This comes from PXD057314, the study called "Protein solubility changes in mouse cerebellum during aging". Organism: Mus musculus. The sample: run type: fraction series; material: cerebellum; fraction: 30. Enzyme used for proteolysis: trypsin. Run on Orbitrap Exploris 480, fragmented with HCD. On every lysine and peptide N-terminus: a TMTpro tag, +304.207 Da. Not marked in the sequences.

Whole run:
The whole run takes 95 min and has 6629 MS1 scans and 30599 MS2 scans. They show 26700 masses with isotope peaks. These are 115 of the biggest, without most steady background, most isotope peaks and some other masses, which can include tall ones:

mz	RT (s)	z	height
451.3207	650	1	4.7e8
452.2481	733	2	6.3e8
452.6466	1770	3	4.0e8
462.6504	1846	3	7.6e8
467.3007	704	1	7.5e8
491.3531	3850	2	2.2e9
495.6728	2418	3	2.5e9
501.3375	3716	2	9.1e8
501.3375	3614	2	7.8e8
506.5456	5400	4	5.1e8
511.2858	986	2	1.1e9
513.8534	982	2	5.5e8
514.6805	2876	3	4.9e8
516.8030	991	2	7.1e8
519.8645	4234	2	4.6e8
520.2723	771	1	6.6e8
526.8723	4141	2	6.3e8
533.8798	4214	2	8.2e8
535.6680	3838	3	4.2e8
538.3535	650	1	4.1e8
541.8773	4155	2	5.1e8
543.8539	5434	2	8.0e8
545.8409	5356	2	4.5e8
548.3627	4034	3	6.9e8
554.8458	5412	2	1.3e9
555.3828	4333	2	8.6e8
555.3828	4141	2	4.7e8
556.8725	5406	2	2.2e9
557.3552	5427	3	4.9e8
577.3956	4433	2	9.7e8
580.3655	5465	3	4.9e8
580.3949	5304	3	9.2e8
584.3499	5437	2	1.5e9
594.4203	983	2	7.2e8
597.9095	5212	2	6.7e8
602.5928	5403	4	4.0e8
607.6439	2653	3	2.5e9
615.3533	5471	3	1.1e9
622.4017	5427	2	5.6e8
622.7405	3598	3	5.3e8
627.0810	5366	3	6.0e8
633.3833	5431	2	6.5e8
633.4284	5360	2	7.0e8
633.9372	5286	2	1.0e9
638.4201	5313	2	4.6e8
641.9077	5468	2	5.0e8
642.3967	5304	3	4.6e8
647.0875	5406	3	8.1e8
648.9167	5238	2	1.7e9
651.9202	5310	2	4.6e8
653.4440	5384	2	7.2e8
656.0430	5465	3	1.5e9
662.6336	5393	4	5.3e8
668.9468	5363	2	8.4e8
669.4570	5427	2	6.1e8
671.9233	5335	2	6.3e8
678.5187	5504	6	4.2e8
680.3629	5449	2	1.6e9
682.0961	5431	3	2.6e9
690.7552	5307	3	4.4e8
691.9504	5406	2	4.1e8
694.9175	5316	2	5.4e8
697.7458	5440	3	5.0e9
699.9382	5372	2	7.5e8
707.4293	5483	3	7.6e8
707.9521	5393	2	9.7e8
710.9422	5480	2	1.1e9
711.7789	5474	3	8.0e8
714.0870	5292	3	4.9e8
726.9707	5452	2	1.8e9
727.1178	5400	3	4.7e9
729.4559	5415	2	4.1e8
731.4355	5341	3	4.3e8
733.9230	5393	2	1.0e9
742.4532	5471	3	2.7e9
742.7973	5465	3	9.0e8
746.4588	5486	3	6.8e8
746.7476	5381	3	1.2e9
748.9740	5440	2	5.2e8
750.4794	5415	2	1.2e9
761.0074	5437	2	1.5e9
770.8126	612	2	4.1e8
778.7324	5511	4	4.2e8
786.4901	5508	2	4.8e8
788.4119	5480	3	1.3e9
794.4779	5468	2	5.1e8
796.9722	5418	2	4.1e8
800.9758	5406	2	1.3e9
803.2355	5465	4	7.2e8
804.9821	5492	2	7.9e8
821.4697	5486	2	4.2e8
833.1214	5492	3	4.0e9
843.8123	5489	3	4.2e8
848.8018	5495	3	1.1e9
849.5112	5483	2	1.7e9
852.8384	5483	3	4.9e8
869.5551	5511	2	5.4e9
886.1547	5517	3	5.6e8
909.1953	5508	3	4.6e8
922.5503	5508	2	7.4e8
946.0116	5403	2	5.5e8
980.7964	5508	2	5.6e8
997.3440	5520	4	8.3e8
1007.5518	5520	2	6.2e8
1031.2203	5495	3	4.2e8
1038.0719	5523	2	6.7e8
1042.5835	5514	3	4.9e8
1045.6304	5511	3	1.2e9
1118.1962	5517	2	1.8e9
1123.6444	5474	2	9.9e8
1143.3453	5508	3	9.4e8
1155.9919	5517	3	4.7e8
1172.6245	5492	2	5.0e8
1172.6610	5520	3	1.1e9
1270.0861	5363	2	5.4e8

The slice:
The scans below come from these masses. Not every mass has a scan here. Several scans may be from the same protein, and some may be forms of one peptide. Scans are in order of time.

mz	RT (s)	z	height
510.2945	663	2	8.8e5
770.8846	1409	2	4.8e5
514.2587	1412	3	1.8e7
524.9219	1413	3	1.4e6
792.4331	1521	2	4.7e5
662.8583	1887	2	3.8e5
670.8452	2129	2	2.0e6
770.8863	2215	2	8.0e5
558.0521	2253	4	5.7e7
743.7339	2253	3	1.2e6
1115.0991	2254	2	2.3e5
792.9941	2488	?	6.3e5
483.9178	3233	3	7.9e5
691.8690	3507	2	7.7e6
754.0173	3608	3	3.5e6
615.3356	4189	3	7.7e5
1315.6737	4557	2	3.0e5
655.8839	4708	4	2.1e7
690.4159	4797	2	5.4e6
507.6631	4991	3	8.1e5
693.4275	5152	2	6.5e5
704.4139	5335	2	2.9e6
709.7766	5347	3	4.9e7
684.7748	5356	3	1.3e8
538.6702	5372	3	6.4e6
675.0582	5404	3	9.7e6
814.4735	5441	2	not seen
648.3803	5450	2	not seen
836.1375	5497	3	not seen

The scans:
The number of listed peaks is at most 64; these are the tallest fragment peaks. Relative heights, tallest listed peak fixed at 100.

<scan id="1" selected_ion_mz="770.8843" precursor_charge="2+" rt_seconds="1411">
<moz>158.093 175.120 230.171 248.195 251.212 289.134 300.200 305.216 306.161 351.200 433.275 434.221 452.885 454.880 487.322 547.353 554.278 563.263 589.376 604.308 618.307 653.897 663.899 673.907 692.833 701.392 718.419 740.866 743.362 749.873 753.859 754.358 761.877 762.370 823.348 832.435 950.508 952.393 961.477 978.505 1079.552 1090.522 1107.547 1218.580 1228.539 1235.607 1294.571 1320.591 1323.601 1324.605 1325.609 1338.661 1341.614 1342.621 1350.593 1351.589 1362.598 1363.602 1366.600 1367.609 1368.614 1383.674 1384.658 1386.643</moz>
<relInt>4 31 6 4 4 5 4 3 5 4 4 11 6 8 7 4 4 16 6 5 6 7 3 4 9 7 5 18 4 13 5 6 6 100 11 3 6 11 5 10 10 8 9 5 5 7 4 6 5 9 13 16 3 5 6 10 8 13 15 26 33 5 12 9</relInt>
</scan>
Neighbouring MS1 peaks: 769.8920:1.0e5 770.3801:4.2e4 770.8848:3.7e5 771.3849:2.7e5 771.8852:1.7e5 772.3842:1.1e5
Peptide candidates: {"QREMEEQMR": "very strong"}
From: Splicing factor, proline- and glutamine-rich (Sfpq, Q8VIJ6)
Fragment assignments: p-NH3^2 (762.370); y1 (175.120); y4 (563.263); y7 (952.393); y3 (434.221); y6 (823.348); a6 (1079.552); b5 (978.505); b6 (1107.547); b6-NH3 (1090.522); b7 (1235.607); b3-NH3 (701.392); b2 (589.376); b7^2 (618.307); a5 (950.508); p-H2O^2 (761.877); b5-NH3 (961.477); b3 (718.419); y2 (306.161); b7-NH3 (1218.580); y2-NH3 (289.134); y1-NH3 (158.093); b1 (433.275); b6^2 (554.278); b4-NH3 (832.435); tag ion (305.216)

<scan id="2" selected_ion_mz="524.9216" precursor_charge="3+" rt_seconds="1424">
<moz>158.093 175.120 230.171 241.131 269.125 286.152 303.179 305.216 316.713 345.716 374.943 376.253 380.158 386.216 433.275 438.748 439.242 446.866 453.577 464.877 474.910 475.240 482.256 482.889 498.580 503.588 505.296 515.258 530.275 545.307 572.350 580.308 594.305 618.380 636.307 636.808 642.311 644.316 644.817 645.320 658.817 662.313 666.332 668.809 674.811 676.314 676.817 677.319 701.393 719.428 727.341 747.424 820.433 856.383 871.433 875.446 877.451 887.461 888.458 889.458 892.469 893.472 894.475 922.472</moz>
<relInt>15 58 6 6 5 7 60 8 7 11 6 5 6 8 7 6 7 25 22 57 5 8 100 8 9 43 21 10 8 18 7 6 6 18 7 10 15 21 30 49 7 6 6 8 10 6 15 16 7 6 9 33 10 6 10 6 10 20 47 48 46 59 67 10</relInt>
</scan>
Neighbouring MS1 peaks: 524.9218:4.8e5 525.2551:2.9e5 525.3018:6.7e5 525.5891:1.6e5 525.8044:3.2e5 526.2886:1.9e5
Peptide candidates: {"QREM[+15.9949]EEQM[+15.9949]R": "strong"}
From: Splicing factor, proline- and glutamine-rich (Sfpq, Q8VIJ6)
Fragment assignments: y1 (175.120); p-CH4SO^3 (503.588); y1-NH3 (158.093); y4-CH4SO (515.258); y3-CH4SO (386.216); tag ion (305.216); b1 (433.275); b2-NH3 (572.350); b3-NH3 (701.393)

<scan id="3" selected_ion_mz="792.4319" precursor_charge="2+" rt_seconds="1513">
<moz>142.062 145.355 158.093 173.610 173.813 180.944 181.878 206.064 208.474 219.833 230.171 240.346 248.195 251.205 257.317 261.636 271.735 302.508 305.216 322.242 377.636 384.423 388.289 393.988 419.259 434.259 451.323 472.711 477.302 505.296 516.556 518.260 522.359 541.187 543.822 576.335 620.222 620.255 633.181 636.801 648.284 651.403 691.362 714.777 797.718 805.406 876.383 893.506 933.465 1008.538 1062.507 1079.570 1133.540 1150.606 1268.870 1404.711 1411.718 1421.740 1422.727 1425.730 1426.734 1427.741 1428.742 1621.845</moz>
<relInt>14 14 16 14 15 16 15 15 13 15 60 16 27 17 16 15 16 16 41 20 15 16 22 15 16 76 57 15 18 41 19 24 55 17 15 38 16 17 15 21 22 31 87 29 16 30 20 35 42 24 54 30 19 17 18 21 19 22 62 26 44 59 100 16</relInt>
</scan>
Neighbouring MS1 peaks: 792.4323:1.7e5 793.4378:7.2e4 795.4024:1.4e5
Peptide candidates: {"EAADNQEAK": "very strong"}
From: SPARC-like protein 1 (Sparcl1, P70663)
Fragment assignments: b4 (691.362); b1 (434.259); y1 (451.323); y2 (522.359); b7 (1062.507); b6 (933.465); tag ion (305.216); b2 (505.296); b3 (576.335); y5 (893.506); y3 (651.403); y7 (1079.570); b5 (805.406); y6 (1008.538); b8 (1133.540); a2 (477.302); y8 (1150.606)

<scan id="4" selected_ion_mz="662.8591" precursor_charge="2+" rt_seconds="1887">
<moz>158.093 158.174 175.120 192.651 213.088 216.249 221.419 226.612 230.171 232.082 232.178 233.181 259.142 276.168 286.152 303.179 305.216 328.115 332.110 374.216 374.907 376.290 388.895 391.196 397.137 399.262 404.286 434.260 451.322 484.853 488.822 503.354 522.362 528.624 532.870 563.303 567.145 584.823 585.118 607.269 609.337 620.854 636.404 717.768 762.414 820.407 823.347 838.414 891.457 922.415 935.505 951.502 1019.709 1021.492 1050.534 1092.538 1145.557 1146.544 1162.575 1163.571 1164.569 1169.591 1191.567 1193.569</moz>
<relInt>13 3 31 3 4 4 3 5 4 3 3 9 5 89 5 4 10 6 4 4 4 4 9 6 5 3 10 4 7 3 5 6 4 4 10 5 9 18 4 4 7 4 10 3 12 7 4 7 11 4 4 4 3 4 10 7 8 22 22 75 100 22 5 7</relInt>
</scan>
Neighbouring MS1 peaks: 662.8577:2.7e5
Peptide candidates: {"EETSSLAGAR": "very strong"}
From: Bromo adjacent homology domain-containing 1 protein (Bahd1, Q497V6)
Fragment assignments: y1 (175.120); y1-NH3 (158.093); y8 (762.414); y9 (891.457); tag ion (305.216); b5-H2O (820.407); b5 (838.414); y3-NH3 (286.152); b2 (563.303); y3 (303.179); y4 (374.216); b6 (951.502); b1 (434.260)

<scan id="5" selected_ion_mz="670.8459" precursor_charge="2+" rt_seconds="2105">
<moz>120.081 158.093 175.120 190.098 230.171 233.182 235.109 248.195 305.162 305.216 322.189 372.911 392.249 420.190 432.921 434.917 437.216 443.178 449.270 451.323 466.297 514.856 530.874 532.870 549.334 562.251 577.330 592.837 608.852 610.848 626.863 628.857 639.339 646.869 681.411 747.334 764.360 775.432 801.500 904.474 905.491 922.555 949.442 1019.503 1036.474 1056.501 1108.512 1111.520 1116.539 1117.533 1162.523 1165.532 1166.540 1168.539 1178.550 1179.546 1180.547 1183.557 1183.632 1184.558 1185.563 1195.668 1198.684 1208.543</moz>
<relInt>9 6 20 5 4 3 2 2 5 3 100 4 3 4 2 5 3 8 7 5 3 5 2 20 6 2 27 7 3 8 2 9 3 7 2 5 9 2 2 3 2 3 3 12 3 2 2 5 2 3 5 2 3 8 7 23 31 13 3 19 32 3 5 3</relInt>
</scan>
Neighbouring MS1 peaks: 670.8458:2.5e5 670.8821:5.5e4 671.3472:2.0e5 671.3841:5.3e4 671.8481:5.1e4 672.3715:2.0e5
Peptide candidates: {"SGQPTEDFR": "very strong"}
From: Junctophilin-3 (Jph3, Q9ET77)
Fragment assignments: y2 (322.189); b3 (577.330); y1 (175.120); b7 (1019.503); Imm-F (120.081); y6 (764.360); internal PTED (443.178); b2 (449.270); a3 (549.334); y1-NH3 (158.093); y2-NH3 (305.162); y6-NH3 (747.334); y3-NH3 (420.190); y3 (437.216); tag ion (305.216); b6 (904.474); b1 (392.249); y8 (949.442); b5 (775.432)

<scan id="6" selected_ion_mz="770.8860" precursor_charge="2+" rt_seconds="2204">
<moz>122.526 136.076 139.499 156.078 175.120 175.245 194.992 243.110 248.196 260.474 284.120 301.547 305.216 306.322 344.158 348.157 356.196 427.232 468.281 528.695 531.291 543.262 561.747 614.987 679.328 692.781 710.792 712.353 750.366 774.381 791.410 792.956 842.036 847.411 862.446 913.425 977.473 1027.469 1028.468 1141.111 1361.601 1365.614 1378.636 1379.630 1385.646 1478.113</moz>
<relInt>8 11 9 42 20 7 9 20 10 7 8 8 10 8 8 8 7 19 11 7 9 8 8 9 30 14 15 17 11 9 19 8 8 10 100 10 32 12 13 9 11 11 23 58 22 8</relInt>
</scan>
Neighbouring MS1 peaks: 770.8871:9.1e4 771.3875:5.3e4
Peptide candidates: {"GSDDAPYSPTAR": "very strong"}
From: Lysine-specific demethylase PHF2 (Phf2, Q9WTU0)
Fragment assignments: y8 (862.446); y9 (977.473); b4 (679.328); y1 (175.120); y7 (791.410); y4-NH3 (427.232); Imm-Y (136.076); b5 (750.366); tag ion (305.216); b6 (847.411); y5 (531.291); y7-NH3 (774.381); internal PYS (348.157)

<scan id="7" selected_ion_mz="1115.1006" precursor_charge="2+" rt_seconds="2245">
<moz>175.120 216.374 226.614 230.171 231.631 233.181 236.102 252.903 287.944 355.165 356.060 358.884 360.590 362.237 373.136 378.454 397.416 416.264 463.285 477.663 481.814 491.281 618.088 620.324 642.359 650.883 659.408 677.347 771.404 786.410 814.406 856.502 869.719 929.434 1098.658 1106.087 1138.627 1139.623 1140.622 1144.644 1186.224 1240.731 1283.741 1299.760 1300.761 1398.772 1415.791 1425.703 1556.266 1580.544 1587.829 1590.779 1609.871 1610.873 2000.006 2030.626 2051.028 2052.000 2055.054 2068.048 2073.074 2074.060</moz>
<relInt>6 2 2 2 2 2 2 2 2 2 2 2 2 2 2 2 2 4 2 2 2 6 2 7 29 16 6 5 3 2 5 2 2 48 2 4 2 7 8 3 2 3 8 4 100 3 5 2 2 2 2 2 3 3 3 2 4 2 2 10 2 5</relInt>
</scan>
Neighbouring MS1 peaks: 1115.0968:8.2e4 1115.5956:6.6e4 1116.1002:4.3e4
Peptide candidates: {"GEEGHDPKEPEQLR": "very strong"}
From: Heterogeneous nuclear ribonucleoprotein A3 (Hnrnpa3, Q8BG05)
Fragment assignments: y8 (1300.761); b6 (929.434); y5 (642.359); y8^2 (650.883); y8-NH3 (1283.741); b3 (620.324); y1 (175.120); internal PKE (659.408); b2 (491.281); y9 (1415.791); b5 (814.406); b4 (677.347); p-H2O^2 (1106.087); y3 (416.264); y11 M+1 (1610.873); y9-NH3 (1398.772); y6 (771.404); y11 (1609.871); b9 (1587.829); a5 (786.410); b1 (362.237); a2 (463.285); internal PEQ (355.165)

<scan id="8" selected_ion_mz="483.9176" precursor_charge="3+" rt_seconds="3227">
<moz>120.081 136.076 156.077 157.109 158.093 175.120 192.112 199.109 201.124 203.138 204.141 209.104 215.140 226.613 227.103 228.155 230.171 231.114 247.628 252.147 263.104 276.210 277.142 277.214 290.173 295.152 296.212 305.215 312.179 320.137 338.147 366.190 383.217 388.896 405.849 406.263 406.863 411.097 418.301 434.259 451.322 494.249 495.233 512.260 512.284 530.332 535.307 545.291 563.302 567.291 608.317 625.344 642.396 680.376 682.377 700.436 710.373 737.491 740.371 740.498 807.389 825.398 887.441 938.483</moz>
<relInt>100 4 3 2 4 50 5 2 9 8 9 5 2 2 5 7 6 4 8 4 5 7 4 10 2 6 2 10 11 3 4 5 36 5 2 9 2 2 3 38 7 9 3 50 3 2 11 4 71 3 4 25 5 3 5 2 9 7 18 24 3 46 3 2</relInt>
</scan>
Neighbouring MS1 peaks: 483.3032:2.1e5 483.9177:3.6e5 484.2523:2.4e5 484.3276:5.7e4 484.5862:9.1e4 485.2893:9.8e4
Peptide candidates: {"EEFDLEAHR": "very strong"}
From: Transcriptional adapter 1 (Tada1, Q99LM9)
Fragment assignments: Imm-F (120.081); b2 (563.302); y1 (175.120); y4 (512.260); b4 (825.398); b1 (434.259); y3 (383.217); y5 (625.344); y6 (740.371); a2 (535.307); y2 (312.179); tag ion (305.215); a1 (406.263); b3 (710.373); y4-H2O (494.249); y4-H2O^2 (247.628); y2-NH3 (295.152); y3-NH3 (366.190); internal AH (209.104); internal FD (263.104); a3 (682.377); y3^2 (192.112); internal EAH (338.147); y1-NH3 (158.093); y5-NH3 (608.317); b2-H2O (545.291); internal EAH-H2O (320.137); y4-NH3 (495.233); b4-H2O (807.389); y7 (887.441); y1-H2O (157.109); b5 (938.483)

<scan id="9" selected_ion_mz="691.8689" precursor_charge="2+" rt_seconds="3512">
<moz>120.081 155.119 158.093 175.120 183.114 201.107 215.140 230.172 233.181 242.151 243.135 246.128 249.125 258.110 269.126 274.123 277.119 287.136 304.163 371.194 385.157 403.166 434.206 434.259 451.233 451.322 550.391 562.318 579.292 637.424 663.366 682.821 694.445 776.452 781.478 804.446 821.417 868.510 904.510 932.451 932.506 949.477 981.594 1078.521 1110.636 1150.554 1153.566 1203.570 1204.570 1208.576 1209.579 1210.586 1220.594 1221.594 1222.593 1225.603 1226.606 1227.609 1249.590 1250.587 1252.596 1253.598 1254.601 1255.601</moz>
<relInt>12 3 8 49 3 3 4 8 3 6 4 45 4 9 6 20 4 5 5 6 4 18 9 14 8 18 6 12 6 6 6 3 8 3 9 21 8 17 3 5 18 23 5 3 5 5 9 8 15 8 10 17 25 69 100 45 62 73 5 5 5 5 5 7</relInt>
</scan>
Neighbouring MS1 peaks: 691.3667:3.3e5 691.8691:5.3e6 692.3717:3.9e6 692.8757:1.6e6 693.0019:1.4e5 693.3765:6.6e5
Peptide candidates: {"EQELQFER": "very strong"}
From: Catenin delta-2 (Ctnnd2, O35927)
Fragment assignments: y1 (175.120); y7 (949.477); b4 (804.446); b5 (932.506); b1 (434.259); b2 (562.318); Imm-F (120.081); y3-NH3 (434.206); y3 (451.233); y1-NH3 (158.093); y6 (821.417); internal QEL (371.194); a3 (663.366); y4 (579.292); y2 (304.163); y2-NH3 (287.136); y7-NH3 (932.451); a4 (776.452); a5 (904.510)

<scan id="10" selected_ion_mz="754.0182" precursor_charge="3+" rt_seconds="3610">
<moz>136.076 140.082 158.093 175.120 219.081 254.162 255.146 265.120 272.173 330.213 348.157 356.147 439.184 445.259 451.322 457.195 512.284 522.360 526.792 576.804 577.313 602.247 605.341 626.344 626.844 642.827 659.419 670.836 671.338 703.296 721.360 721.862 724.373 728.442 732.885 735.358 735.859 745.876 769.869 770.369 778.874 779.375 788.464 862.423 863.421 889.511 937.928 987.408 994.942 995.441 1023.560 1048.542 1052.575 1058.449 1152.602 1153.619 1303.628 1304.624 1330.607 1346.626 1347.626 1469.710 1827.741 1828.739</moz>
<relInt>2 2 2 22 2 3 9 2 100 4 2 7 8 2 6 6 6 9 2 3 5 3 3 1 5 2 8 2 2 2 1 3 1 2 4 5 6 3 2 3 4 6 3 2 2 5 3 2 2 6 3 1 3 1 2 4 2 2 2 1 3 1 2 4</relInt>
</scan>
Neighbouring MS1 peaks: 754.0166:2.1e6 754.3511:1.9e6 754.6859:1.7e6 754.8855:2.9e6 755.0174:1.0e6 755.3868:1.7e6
Peptide candidates: {"VRGQYDEMGESMADDPR": "strong"}
From: Protein piccolo (Pclo, Q9QYX7)
Fragment assignments: y2 (272.173); y1 (175.120); y2-NH3 (255.146); b6^2 (512.284); b11^2 M+1 (779.375); b10^2 M+1 (735.859); b10^2 (735.358); b11^2 (778.874); b11-H2O^2 M+1 (770.369); y2-H2O (254.162); b6 (1023.560); b7^2 (576.804); b11-H2O^2 (769.869); Imm-Y (136.076); b4-NH3 (728.442); b9^2 M+1 (671.338); y1-NH3 (158.093); b9^2 (670.836); b15^2 (994.942); b7 (1152.602); internal SM (219.081); b10 (1469.710)

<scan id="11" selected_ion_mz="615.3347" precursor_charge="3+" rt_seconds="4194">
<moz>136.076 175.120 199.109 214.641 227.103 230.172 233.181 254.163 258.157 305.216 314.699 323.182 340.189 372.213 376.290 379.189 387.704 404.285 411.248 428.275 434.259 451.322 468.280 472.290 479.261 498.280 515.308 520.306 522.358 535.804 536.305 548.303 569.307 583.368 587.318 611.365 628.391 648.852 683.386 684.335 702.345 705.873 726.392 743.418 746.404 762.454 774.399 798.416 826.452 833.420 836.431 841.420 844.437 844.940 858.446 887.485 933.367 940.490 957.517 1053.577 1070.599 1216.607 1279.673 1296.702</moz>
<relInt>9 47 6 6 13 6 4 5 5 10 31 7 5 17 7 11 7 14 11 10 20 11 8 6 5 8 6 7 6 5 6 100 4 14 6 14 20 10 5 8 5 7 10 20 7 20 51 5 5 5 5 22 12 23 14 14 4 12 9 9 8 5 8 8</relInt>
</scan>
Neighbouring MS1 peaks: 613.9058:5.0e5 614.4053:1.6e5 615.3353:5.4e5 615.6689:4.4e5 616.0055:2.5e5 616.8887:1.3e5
Peptide candidates: {"ENPELVDDLSPRR": "very strong"}
From: Protein piccolo (Pclo, Q9QYX7)
Fragment assignments: b2 (548.303); b4 (774.399); y1 (175.120); y5^2 (314.699); y7-NH3 (841.420); y6 (743.418); y5 (628.391); b1 (434.259); y6^2 (372.213); y5-NH3 (611.365); y7 (858.446); b5 (887.485); internal PE (227.103); y8-NH3 (940.490); y3-NH3 (411.248); y11^2 (648.852); tag ion (305.216); y6-NH3 (726.392); y3 (428.275); y8 (957.517); y9-NH3 (1053.577); y11 (1296.702); y11-NH3 (1279.673); y4-NH3 (498.280); y9 (1070.599); a4 (746.404); a2 (520.306); y12^2 (705.873); internal PE-CO (199.109); y3^2 (214.641); y9^2 M+1 (536.305); y4 (515.308); b8 (1216.607); y4^2 (258.157); internal PEL (340.189); y8^2 (479.261); y9^2 (535.804); internal PR (254.163)

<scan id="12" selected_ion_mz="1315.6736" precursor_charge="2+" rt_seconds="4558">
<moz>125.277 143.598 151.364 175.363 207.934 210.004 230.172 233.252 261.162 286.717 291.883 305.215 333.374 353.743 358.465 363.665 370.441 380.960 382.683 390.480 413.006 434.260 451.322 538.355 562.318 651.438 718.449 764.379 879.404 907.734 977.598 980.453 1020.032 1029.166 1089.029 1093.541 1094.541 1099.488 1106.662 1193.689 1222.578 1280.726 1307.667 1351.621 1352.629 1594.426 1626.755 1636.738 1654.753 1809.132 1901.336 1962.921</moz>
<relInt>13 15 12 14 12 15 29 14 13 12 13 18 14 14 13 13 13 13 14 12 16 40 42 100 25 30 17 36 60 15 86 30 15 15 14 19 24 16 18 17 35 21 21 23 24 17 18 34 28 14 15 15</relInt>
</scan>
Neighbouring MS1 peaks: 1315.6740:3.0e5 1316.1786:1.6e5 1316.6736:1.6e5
Peptide candidates: {"EQSDDTLEESSQPTQISK": "very strong"}
From: SPARC-like protein 1 (Sparcl1, P70663)
Fragment assignments: y2 (538.355); y6 (977.598); b5 (879.404); y1 (451.322); b1 (434.260); b4 (764.379); b8 (1222.578); y3 (651.438); b6 (980.453); b2 (562.318); b9 M+1 (1352.629); b7 M+1 (1094.541); b9 (1351.621); b7 (1093.541); tag ion (305.215)

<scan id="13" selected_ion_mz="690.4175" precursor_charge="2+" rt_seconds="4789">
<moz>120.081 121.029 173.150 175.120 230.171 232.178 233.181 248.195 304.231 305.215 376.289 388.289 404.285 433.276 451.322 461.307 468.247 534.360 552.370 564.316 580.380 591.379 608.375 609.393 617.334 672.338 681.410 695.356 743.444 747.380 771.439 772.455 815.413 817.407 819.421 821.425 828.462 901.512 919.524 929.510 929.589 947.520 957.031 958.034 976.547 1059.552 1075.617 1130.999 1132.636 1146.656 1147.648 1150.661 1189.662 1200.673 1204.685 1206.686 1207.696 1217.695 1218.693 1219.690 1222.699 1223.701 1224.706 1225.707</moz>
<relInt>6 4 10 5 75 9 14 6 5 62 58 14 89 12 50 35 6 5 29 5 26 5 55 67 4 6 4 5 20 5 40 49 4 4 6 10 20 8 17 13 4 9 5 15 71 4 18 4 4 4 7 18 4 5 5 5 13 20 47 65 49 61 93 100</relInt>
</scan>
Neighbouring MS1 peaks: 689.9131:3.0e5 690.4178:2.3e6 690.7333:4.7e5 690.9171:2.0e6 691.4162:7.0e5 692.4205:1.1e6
Peptide candidates: {"VGFYGTK": "very strong"}
From: Dedicator of cytokinesis protein 7 (Dock7, Q8R1A4)
Fragment assignments: b1 (404.285); y6 (976.547); y3 (609.393); tag ion (305.215); a1 (376.289); b3 (608.375); y1 (451.322); y4 (772.455); b4 (771.439); b2 (461.307); y2 (552.370); a3 (580.380); b5 (828.462); a4 (743.444); y5 (919.524); b6 (929.510); y5-H2O (901.512); Imm-F (120.081); y2-H2O (534.360); y3-H2O (591.379); p-H2O^2 (681.410)

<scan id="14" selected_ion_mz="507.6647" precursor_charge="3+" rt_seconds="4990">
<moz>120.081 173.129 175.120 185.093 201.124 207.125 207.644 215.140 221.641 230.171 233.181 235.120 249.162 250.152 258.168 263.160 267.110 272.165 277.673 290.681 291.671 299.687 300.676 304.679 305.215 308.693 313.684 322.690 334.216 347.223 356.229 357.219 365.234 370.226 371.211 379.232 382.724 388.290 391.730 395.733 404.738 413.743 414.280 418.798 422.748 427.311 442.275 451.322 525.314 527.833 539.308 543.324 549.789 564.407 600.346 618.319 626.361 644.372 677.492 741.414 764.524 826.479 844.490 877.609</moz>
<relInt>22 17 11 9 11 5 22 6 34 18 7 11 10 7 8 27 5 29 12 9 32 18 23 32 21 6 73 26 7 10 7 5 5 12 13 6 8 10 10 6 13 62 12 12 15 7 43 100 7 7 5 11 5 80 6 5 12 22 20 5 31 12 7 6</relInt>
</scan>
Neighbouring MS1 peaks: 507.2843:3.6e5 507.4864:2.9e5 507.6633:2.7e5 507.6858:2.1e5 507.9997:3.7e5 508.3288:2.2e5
Peptide candidates: {"HTTLSLLK": "very strong"}
From: Max dimerization protein 4 (Mxd4, Q60948)
Fragment assignments: y1 (451.322); y2 (564.407); b3-H2O^2 (313.684); b5-H2O^2 (413.743); b1 (442.275); b1^2 (221.641); y4 (764.524); b2^2 (272.165); b2-H2O^2 (263.160); b3^2 (322.690); b3 (644.372); tag ion (305.215); y3 (677.492); internal LS-CO (173.129); b5^2 (422.748); b5-H2O (826.479); b4-H2O^2 (370.226); b3-H2O (626.361); a1 (414.280); b2 (543.324); internal LS (201.124); b5 (844.490); b2-H2O (525.314); internal TL (215.140); b4^2 (379.232); y5 (877.609)

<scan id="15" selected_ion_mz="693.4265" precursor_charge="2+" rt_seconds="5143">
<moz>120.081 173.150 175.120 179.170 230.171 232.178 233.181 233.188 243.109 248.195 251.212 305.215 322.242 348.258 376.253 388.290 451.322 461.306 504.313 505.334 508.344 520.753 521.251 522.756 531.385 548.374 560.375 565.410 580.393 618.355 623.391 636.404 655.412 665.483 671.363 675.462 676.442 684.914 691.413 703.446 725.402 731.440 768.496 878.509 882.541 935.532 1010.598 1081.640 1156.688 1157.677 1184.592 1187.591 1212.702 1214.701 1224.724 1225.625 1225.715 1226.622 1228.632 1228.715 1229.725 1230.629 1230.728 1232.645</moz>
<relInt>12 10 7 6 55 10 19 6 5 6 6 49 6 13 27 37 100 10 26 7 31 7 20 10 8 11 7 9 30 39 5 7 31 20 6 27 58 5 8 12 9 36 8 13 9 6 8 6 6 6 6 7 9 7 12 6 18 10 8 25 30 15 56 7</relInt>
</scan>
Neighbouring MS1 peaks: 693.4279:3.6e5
Peptide candidates: {"AQNLFGK": "very strong"}
From: GRAM domain-containing protein 4 (Gramd4, Q8CB44)
Fragment assignments: y1 (451.322); tag ion (305.215); b3 (618.355); b4 (731.440); y2 (508.344); y3 (655.412); b1 (376.253); b2 (504.313); b5 (878.509); a1 (348.258); a4 (703.446); Imm-F (120.081); y5 (882.541); y4 (768.496); y6 (1010.598); b6 (935.532); p-NH3^2 (684.914)

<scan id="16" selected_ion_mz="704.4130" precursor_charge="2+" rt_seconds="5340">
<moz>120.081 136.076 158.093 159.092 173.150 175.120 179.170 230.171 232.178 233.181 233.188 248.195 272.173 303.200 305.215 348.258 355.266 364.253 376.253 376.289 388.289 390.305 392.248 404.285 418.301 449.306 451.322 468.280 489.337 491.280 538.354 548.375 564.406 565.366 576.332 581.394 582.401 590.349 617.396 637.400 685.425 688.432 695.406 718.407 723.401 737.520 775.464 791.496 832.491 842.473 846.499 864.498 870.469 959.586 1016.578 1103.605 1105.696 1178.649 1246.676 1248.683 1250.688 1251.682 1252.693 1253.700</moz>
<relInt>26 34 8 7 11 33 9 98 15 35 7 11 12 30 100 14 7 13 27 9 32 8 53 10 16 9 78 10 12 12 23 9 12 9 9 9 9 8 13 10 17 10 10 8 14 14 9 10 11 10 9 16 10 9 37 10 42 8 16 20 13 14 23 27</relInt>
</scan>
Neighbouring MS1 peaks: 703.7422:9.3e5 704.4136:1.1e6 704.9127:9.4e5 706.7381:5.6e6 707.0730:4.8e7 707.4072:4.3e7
Peptide candidates: {"SPSFFSK": "very strong"}
From: Telomere-associated protein RIF1 (Rif1, Q6PR54) (or a close relative)
Fragment assignments: tag ion (305.215); y1 (451.322); b1 (392.248); y6 (1016.578); Imm-F (120.081); y2 (538.354); y3 (685.425); b4 (723.401); a1 (364.253); y4 (832.491); b5 (870.469); a5 (842.473); p-H2O^2 (695.406); b3 (576.332)

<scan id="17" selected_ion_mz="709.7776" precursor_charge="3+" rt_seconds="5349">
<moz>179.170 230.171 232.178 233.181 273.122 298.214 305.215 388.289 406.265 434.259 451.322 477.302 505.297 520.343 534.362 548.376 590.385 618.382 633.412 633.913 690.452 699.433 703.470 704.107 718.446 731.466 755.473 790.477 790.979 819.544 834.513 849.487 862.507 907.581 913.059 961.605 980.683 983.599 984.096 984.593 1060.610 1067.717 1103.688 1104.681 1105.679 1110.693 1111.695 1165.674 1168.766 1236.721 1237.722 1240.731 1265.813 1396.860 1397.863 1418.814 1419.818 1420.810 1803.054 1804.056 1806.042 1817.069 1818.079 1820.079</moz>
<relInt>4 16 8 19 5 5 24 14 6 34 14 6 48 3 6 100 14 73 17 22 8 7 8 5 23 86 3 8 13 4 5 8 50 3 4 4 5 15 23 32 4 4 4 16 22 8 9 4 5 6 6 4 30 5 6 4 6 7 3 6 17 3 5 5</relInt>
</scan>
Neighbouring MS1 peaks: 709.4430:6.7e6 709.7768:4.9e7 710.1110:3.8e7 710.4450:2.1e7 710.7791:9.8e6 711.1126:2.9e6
Peptide candidates: {"EALLMPTSKPK": "very strong"}
From: Lysine-specific demethylase PHF2 (Phf2, Q9WTU0)
Fragment assignments: y2 (548.376); b4 (731.466); b3 (618.382); b5 (862.507); b2 (505.297); b1 (434.259); y6 (1265.813); tag ion (305.215); internal PTSK (718.446); y6^2 M+1 (633.913); y6^2 (633.412); y1 (451.322); a3 (590.385); b9^2 M+1 (790.979); b9^2 (790.477); a4 (703.470); a1 (406.265); y7 M+1 (1397.863); a2 (477.302); y4^2 (534.362); y5 (1168.766); internal ALL (298.214); y3 (980.683); p-NH3^3 (704.107); y7 (1396.860); a5 (834.513); y4 (1067.717); b7 (1060.610); y8^2 (755.473); internal SK (520.343)

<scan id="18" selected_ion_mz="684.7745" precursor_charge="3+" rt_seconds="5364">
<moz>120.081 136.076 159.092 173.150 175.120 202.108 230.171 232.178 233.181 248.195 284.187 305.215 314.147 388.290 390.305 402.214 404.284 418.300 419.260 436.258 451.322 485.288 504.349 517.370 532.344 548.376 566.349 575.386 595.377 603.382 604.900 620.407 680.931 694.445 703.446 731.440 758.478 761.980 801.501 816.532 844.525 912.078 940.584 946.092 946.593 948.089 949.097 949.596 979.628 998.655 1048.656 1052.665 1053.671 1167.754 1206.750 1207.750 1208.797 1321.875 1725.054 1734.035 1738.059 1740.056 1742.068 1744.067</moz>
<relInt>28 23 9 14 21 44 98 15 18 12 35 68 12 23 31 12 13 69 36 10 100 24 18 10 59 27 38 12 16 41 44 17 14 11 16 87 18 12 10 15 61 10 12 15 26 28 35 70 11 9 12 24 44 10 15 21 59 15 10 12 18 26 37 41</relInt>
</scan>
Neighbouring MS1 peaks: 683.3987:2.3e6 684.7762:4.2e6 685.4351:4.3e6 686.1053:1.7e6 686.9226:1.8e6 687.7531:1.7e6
Peptide candidates: {"INAQLPLKDK": "very strong"}
From: Dephospho-CoA kinase domain-containing protein (Dcakd, Q8BHC4)
Fragment assignments: y1 (451.322); b4 (731.440); b1 (418.300); tag ion (305.215); b5 (844.525); b2 (532.344); y5 (1208.797); y5^2 (604.900); b3 (603.382); y2 (566.349); a1 (390.305); a2 (504.349); internal PLKD (758.478); a4 (703.446); a5 (816.532); y6 (1321.875); internal NAQ (314.147); a3 (575.386); b9^2 (801.501); y3 (998.655)

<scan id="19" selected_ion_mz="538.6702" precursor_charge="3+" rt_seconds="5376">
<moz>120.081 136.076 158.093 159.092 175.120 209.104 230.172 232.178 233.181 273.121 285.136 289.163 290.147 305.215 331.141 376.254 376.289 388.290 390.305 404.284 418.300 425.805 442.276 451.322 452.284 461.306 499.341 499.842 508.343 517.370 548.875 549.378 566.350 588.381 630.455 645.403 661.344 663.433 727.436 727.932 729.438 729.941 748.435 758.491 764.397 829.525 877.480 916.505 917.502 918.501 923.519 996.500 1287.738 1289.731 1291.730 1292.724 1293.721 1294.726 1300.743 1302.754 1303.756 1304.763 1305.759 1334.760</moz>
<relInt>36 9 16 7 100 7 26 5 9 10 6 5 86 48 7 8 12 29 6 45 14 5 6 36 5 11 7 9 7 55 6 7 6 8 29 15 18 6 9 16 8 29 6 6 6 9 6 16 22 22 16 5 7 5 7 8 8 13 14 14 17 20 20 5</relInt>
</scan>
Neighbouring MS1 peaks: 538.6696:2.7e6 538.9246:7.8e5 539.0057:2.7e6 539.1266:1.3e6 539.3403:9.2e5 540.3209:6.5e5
Peptide candidates: {"KLFVLDDR": "very strong"}
From: Alpha-tubulin N-acetyltransferase 1 (Atat1, Q8K341)
Fragment assignments: y1 (175.120); y2 (290.147); tag ion (305.215); Imm-F (120.081); y1-NH3 (158.093); y2-NH3 (273.121); b3^2 (499.341); b4^2 M+1 (549.378); b4^2 (548.875); y7 (877.480); y6 (764.397); b2^2 (425.805)

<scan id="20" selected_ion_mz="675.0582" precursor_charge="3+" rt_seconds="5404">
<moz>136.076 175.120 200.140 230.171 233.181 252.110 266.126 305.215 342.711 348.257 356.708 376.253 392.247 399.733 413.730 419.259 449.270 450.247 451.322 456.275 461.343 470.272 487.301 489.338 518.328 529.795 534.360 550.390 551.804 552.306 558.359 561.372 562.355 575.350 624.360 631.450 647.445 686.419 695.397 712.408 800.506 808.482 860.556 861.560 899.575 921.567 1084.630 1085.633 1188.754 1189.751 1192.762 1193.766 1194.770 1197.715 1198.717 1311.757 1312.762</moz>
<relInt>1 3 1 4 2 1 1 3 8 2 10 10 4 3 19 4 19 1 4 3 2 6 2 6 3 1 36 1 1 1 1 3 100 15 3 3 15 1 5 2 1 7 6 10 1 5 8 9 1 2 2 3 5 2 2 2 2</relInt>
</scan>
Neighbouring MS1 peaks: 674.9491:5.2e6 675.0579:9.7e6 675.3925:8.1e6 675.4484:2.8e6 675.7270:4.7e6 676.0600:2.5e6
Peptide candidates: {"NVGHNIYILAHQLAR": "very strong"}
From: Inositol 1,4,5-trisphosphate-gated calcium channel ITPR1 (Itpr1, P11881)
Fragment assignments: b5^2 (413.730); b3 (575.350); b4^2 (356.708); y9 M+1 (1085.633); y9 (1084.630); y7 (808.482); b6^2 (470.272); y6 (695.397); y8 (921.567); b1 (419.259); tag ion (305.215); y5 (624.360); y1 (175.120); b2 (518.328); y11 M+1 (1312.762); y10 M+1 (1198.717); y10 (1197.715); y4 (487.301); b4 (712.408); y11 (1311.757); b7^2 M+1 (552.306); Imm-Y (136.076); b7^2 (551.804); internal LAHQ (450.247)

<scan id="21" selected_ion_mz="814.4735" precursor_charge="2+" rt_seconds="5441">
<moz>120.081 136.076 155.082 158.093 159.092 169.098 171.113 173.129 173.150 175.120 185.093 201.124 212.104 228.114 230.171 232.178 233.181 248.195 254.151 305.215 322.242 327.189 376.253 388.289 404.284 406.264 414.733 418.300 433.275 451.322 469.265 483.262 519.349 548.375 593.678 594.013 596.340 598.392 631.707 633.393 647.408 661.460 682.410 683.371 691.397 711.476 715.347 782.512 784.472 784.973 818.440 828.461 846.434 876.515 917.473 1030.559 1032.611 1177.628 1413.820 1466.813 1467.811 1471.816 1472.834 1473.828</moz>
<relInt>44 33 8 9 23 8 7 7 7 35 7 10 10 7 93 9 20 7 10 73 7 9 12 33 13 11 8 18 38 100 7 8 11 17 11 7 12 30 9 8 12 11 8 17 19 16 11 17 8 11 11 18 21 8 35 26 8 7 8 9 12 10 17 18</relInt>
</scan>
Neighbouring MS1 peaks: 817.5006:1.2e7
Peptide candidates: {"QYSYALFK": "very strong"}
From: Potassium/sodium hyperpolarization-activated cyclic nucleotide-gated channel 1 (Hcn1, O88704) (or a close relative)
Fragment assignments: y1 (451.322); tag ion (305.215); Imm-F (120.081); b1 (433.275); b5 (917.473); Imm-Y (136.076); y2 (598.392); b6 (1030.559); b4 (846.434); b3 (683.371); y4 (782.512); y3 (711.476); b2 (596.340); a4 (818.440); y6 (1032.611); b7 (1177.628)

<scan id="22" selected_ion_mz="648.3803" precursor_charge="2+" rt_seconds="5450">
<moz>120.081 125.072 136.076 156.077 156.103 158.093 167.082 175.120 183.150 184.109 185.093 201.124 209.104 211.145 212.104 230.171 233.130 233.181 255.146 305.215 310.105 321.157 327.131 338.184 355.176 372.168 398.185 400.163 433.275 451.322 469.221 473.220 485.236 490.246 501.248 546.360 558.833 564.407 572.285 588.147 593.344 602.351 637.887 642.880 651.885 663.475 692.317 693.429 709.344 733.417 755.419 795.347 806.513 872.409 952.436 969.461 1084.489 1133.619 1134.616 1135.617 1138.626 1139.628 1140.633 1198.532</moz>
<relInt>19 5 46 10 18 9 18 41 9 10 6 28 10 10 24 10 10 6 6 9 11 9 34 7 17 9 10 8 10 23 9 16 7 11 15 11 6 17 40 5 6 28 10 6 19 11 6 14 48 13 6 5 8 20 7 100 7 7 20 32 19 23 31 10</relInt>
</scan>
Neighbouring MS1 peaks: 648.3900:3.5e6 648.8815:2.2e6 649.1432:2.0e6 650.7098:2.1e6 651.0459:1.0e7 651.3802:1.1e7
Peptide candidates: {"QLFLPSMR": "strong"}
From: Guanine nucleotide exchange factor MSS4 (Rabif, Q91X96)
Fragment assignments: y1 (175.120); Imm-F (120.081); y4-NH3 (473.220); b3 (693.429); b2 (546.360); y4 (490.246); b1 (433.275); tag ion (305.215); y1-NH3 (158.093); b4 (806.513)

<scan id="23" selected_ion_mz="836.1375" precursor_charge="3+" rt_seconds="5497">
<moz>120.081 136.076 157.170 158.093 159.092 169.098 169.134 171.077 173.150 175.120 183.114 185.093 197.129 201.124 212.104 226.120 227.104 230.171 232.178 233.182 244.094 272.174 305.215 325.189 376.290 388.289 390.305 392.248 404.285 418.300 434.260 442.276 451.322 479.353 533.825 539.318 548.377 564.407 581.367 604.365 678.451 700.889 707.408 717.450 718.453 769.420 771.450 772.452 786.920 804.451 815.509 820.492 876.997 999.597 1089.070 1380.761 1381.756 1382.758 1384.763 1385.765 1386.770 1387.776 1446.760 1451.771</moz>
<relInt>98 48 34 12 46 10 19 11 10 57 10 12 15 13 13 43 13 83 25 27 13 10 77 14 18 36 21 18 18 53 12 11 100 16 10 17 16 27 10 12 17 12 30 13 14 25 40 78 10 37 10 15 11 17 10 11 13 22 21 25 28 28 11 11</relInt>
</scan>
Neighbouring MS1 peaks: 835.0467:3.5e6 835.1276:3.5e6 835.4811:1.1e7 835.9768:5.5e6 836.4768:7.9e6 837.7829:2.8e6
Peptide candidates: {"SFPAITALEWSPSHNLK": "very strong"}
From: WD repeat-containing protein 11 (Wdr11, Q8K1X1)
Fragment assignments: y1 (451.322); Imm-F (120.081); tag ion (305.215); Imm-W (159.092); b4 (707.408); y2 (564.407); b1 (392.248); b2 (539.318); y3 (678.451); y6 (999.597); b5 (820.492); y4 (815.509)

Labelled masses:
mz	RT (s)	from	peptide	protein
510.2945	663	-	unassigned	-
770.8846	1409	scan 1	QREMEEQMR	Sfpq
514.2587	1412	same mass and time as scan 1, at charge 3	QREMEEQMR	Sfpq
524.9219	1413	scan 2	QREM[+15.9949]EEQM[+15.9949]R	Sfpq
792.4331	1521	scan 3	EAADNQEAK	Sparcl1
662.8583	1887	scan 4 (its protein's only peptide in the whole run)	EETSSLAGAR	Bahd1 (rests on one peptide)
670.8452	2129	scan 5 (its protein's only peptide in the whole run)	SGQPTEDFR	Jph3 (rests on one peptide)
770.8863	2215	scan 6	GSDDAPYSPTAR	Phf2
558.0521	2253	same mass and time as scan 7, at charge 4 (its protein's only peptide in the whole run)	GEEGHDPKEPEQLR	Hnrnpa3 (rests on one peptide)
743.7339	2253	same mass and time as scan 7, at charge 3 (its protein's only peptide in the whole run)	GEEGHDPKEPEQLR	Hnrnpa3 (rests on one peptide)
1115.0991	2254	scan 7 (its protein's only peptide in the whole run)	GEEGHDPKEPEQLR	Hnrnpa3 (rests on one peptide)
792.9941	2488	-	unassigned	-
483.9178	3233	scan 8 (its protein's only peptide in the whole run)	EEFDLEAHR	Tada1 (rests on one peptide)
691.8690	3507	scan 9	EQELQFER	Ctnnd2
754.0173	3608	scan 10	VRGQYDEMGESMADDPR	Pclo
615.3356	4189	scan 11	ENPELVDDLSPRR	Pclo
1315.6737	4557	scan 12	EQSDDTLEESSQPTQISK	Sparcl1
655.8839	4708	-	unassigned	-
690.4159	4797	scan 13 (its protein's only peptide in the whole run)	VGFYGTK	Dock7 (rests on one peptide)
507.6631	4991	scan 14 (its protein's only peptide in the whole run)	HTTLSLLK	Mxd4 (rests on one peptide)
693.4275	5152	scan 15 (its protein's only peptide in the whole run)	AQNLFGK	Gramd4 (rests on one peptide)
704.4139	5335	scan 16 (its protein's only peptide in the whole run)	SPSFFSK	Rif1 (or a close relative) (rests on one peptide)
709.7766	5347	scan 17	EALLMPTSKPK	Phf2
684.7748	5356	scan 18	INAQLPLKDK	Dcakd
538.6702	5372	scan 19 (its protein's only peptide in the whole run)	KLFVLDDR	Atat1 (rests on one peptide)
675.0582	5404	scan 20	NVGHNIYILAHQLAR	Itpr1
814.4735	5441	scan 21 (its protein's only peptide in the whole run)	QYSYALFK	Hcn1 (or a close relative) (rests on one peptide)
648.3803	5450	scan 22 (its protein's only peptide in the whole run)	QLFLPSMR	Rabif (rests on one peptide)
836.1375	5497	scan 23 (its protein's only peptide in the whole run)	SFPAITALEWSPSHNLK	Wdr11 (rests on one peptide)

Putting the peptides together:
- Scans 3 and 12: 2 peptides of SPARC-like protein 1 (Sparcl1, P70663). These scans cover residues 238-255 and 387-395 of its 650 residues.
- Scans 6 and 17: 2 peptides of Lysine-specific demethylase PHF2 (Phf2, Q9WTU0). These scans cover residues 708-718 and 892-903 of its 1096 residues.
- Scans 10 and 11: 2 peptides of Protein piccolo (Pclo, Q9QYX7). These scans cover residues 1430-1442 and 3348-3364 of its 5068 residues.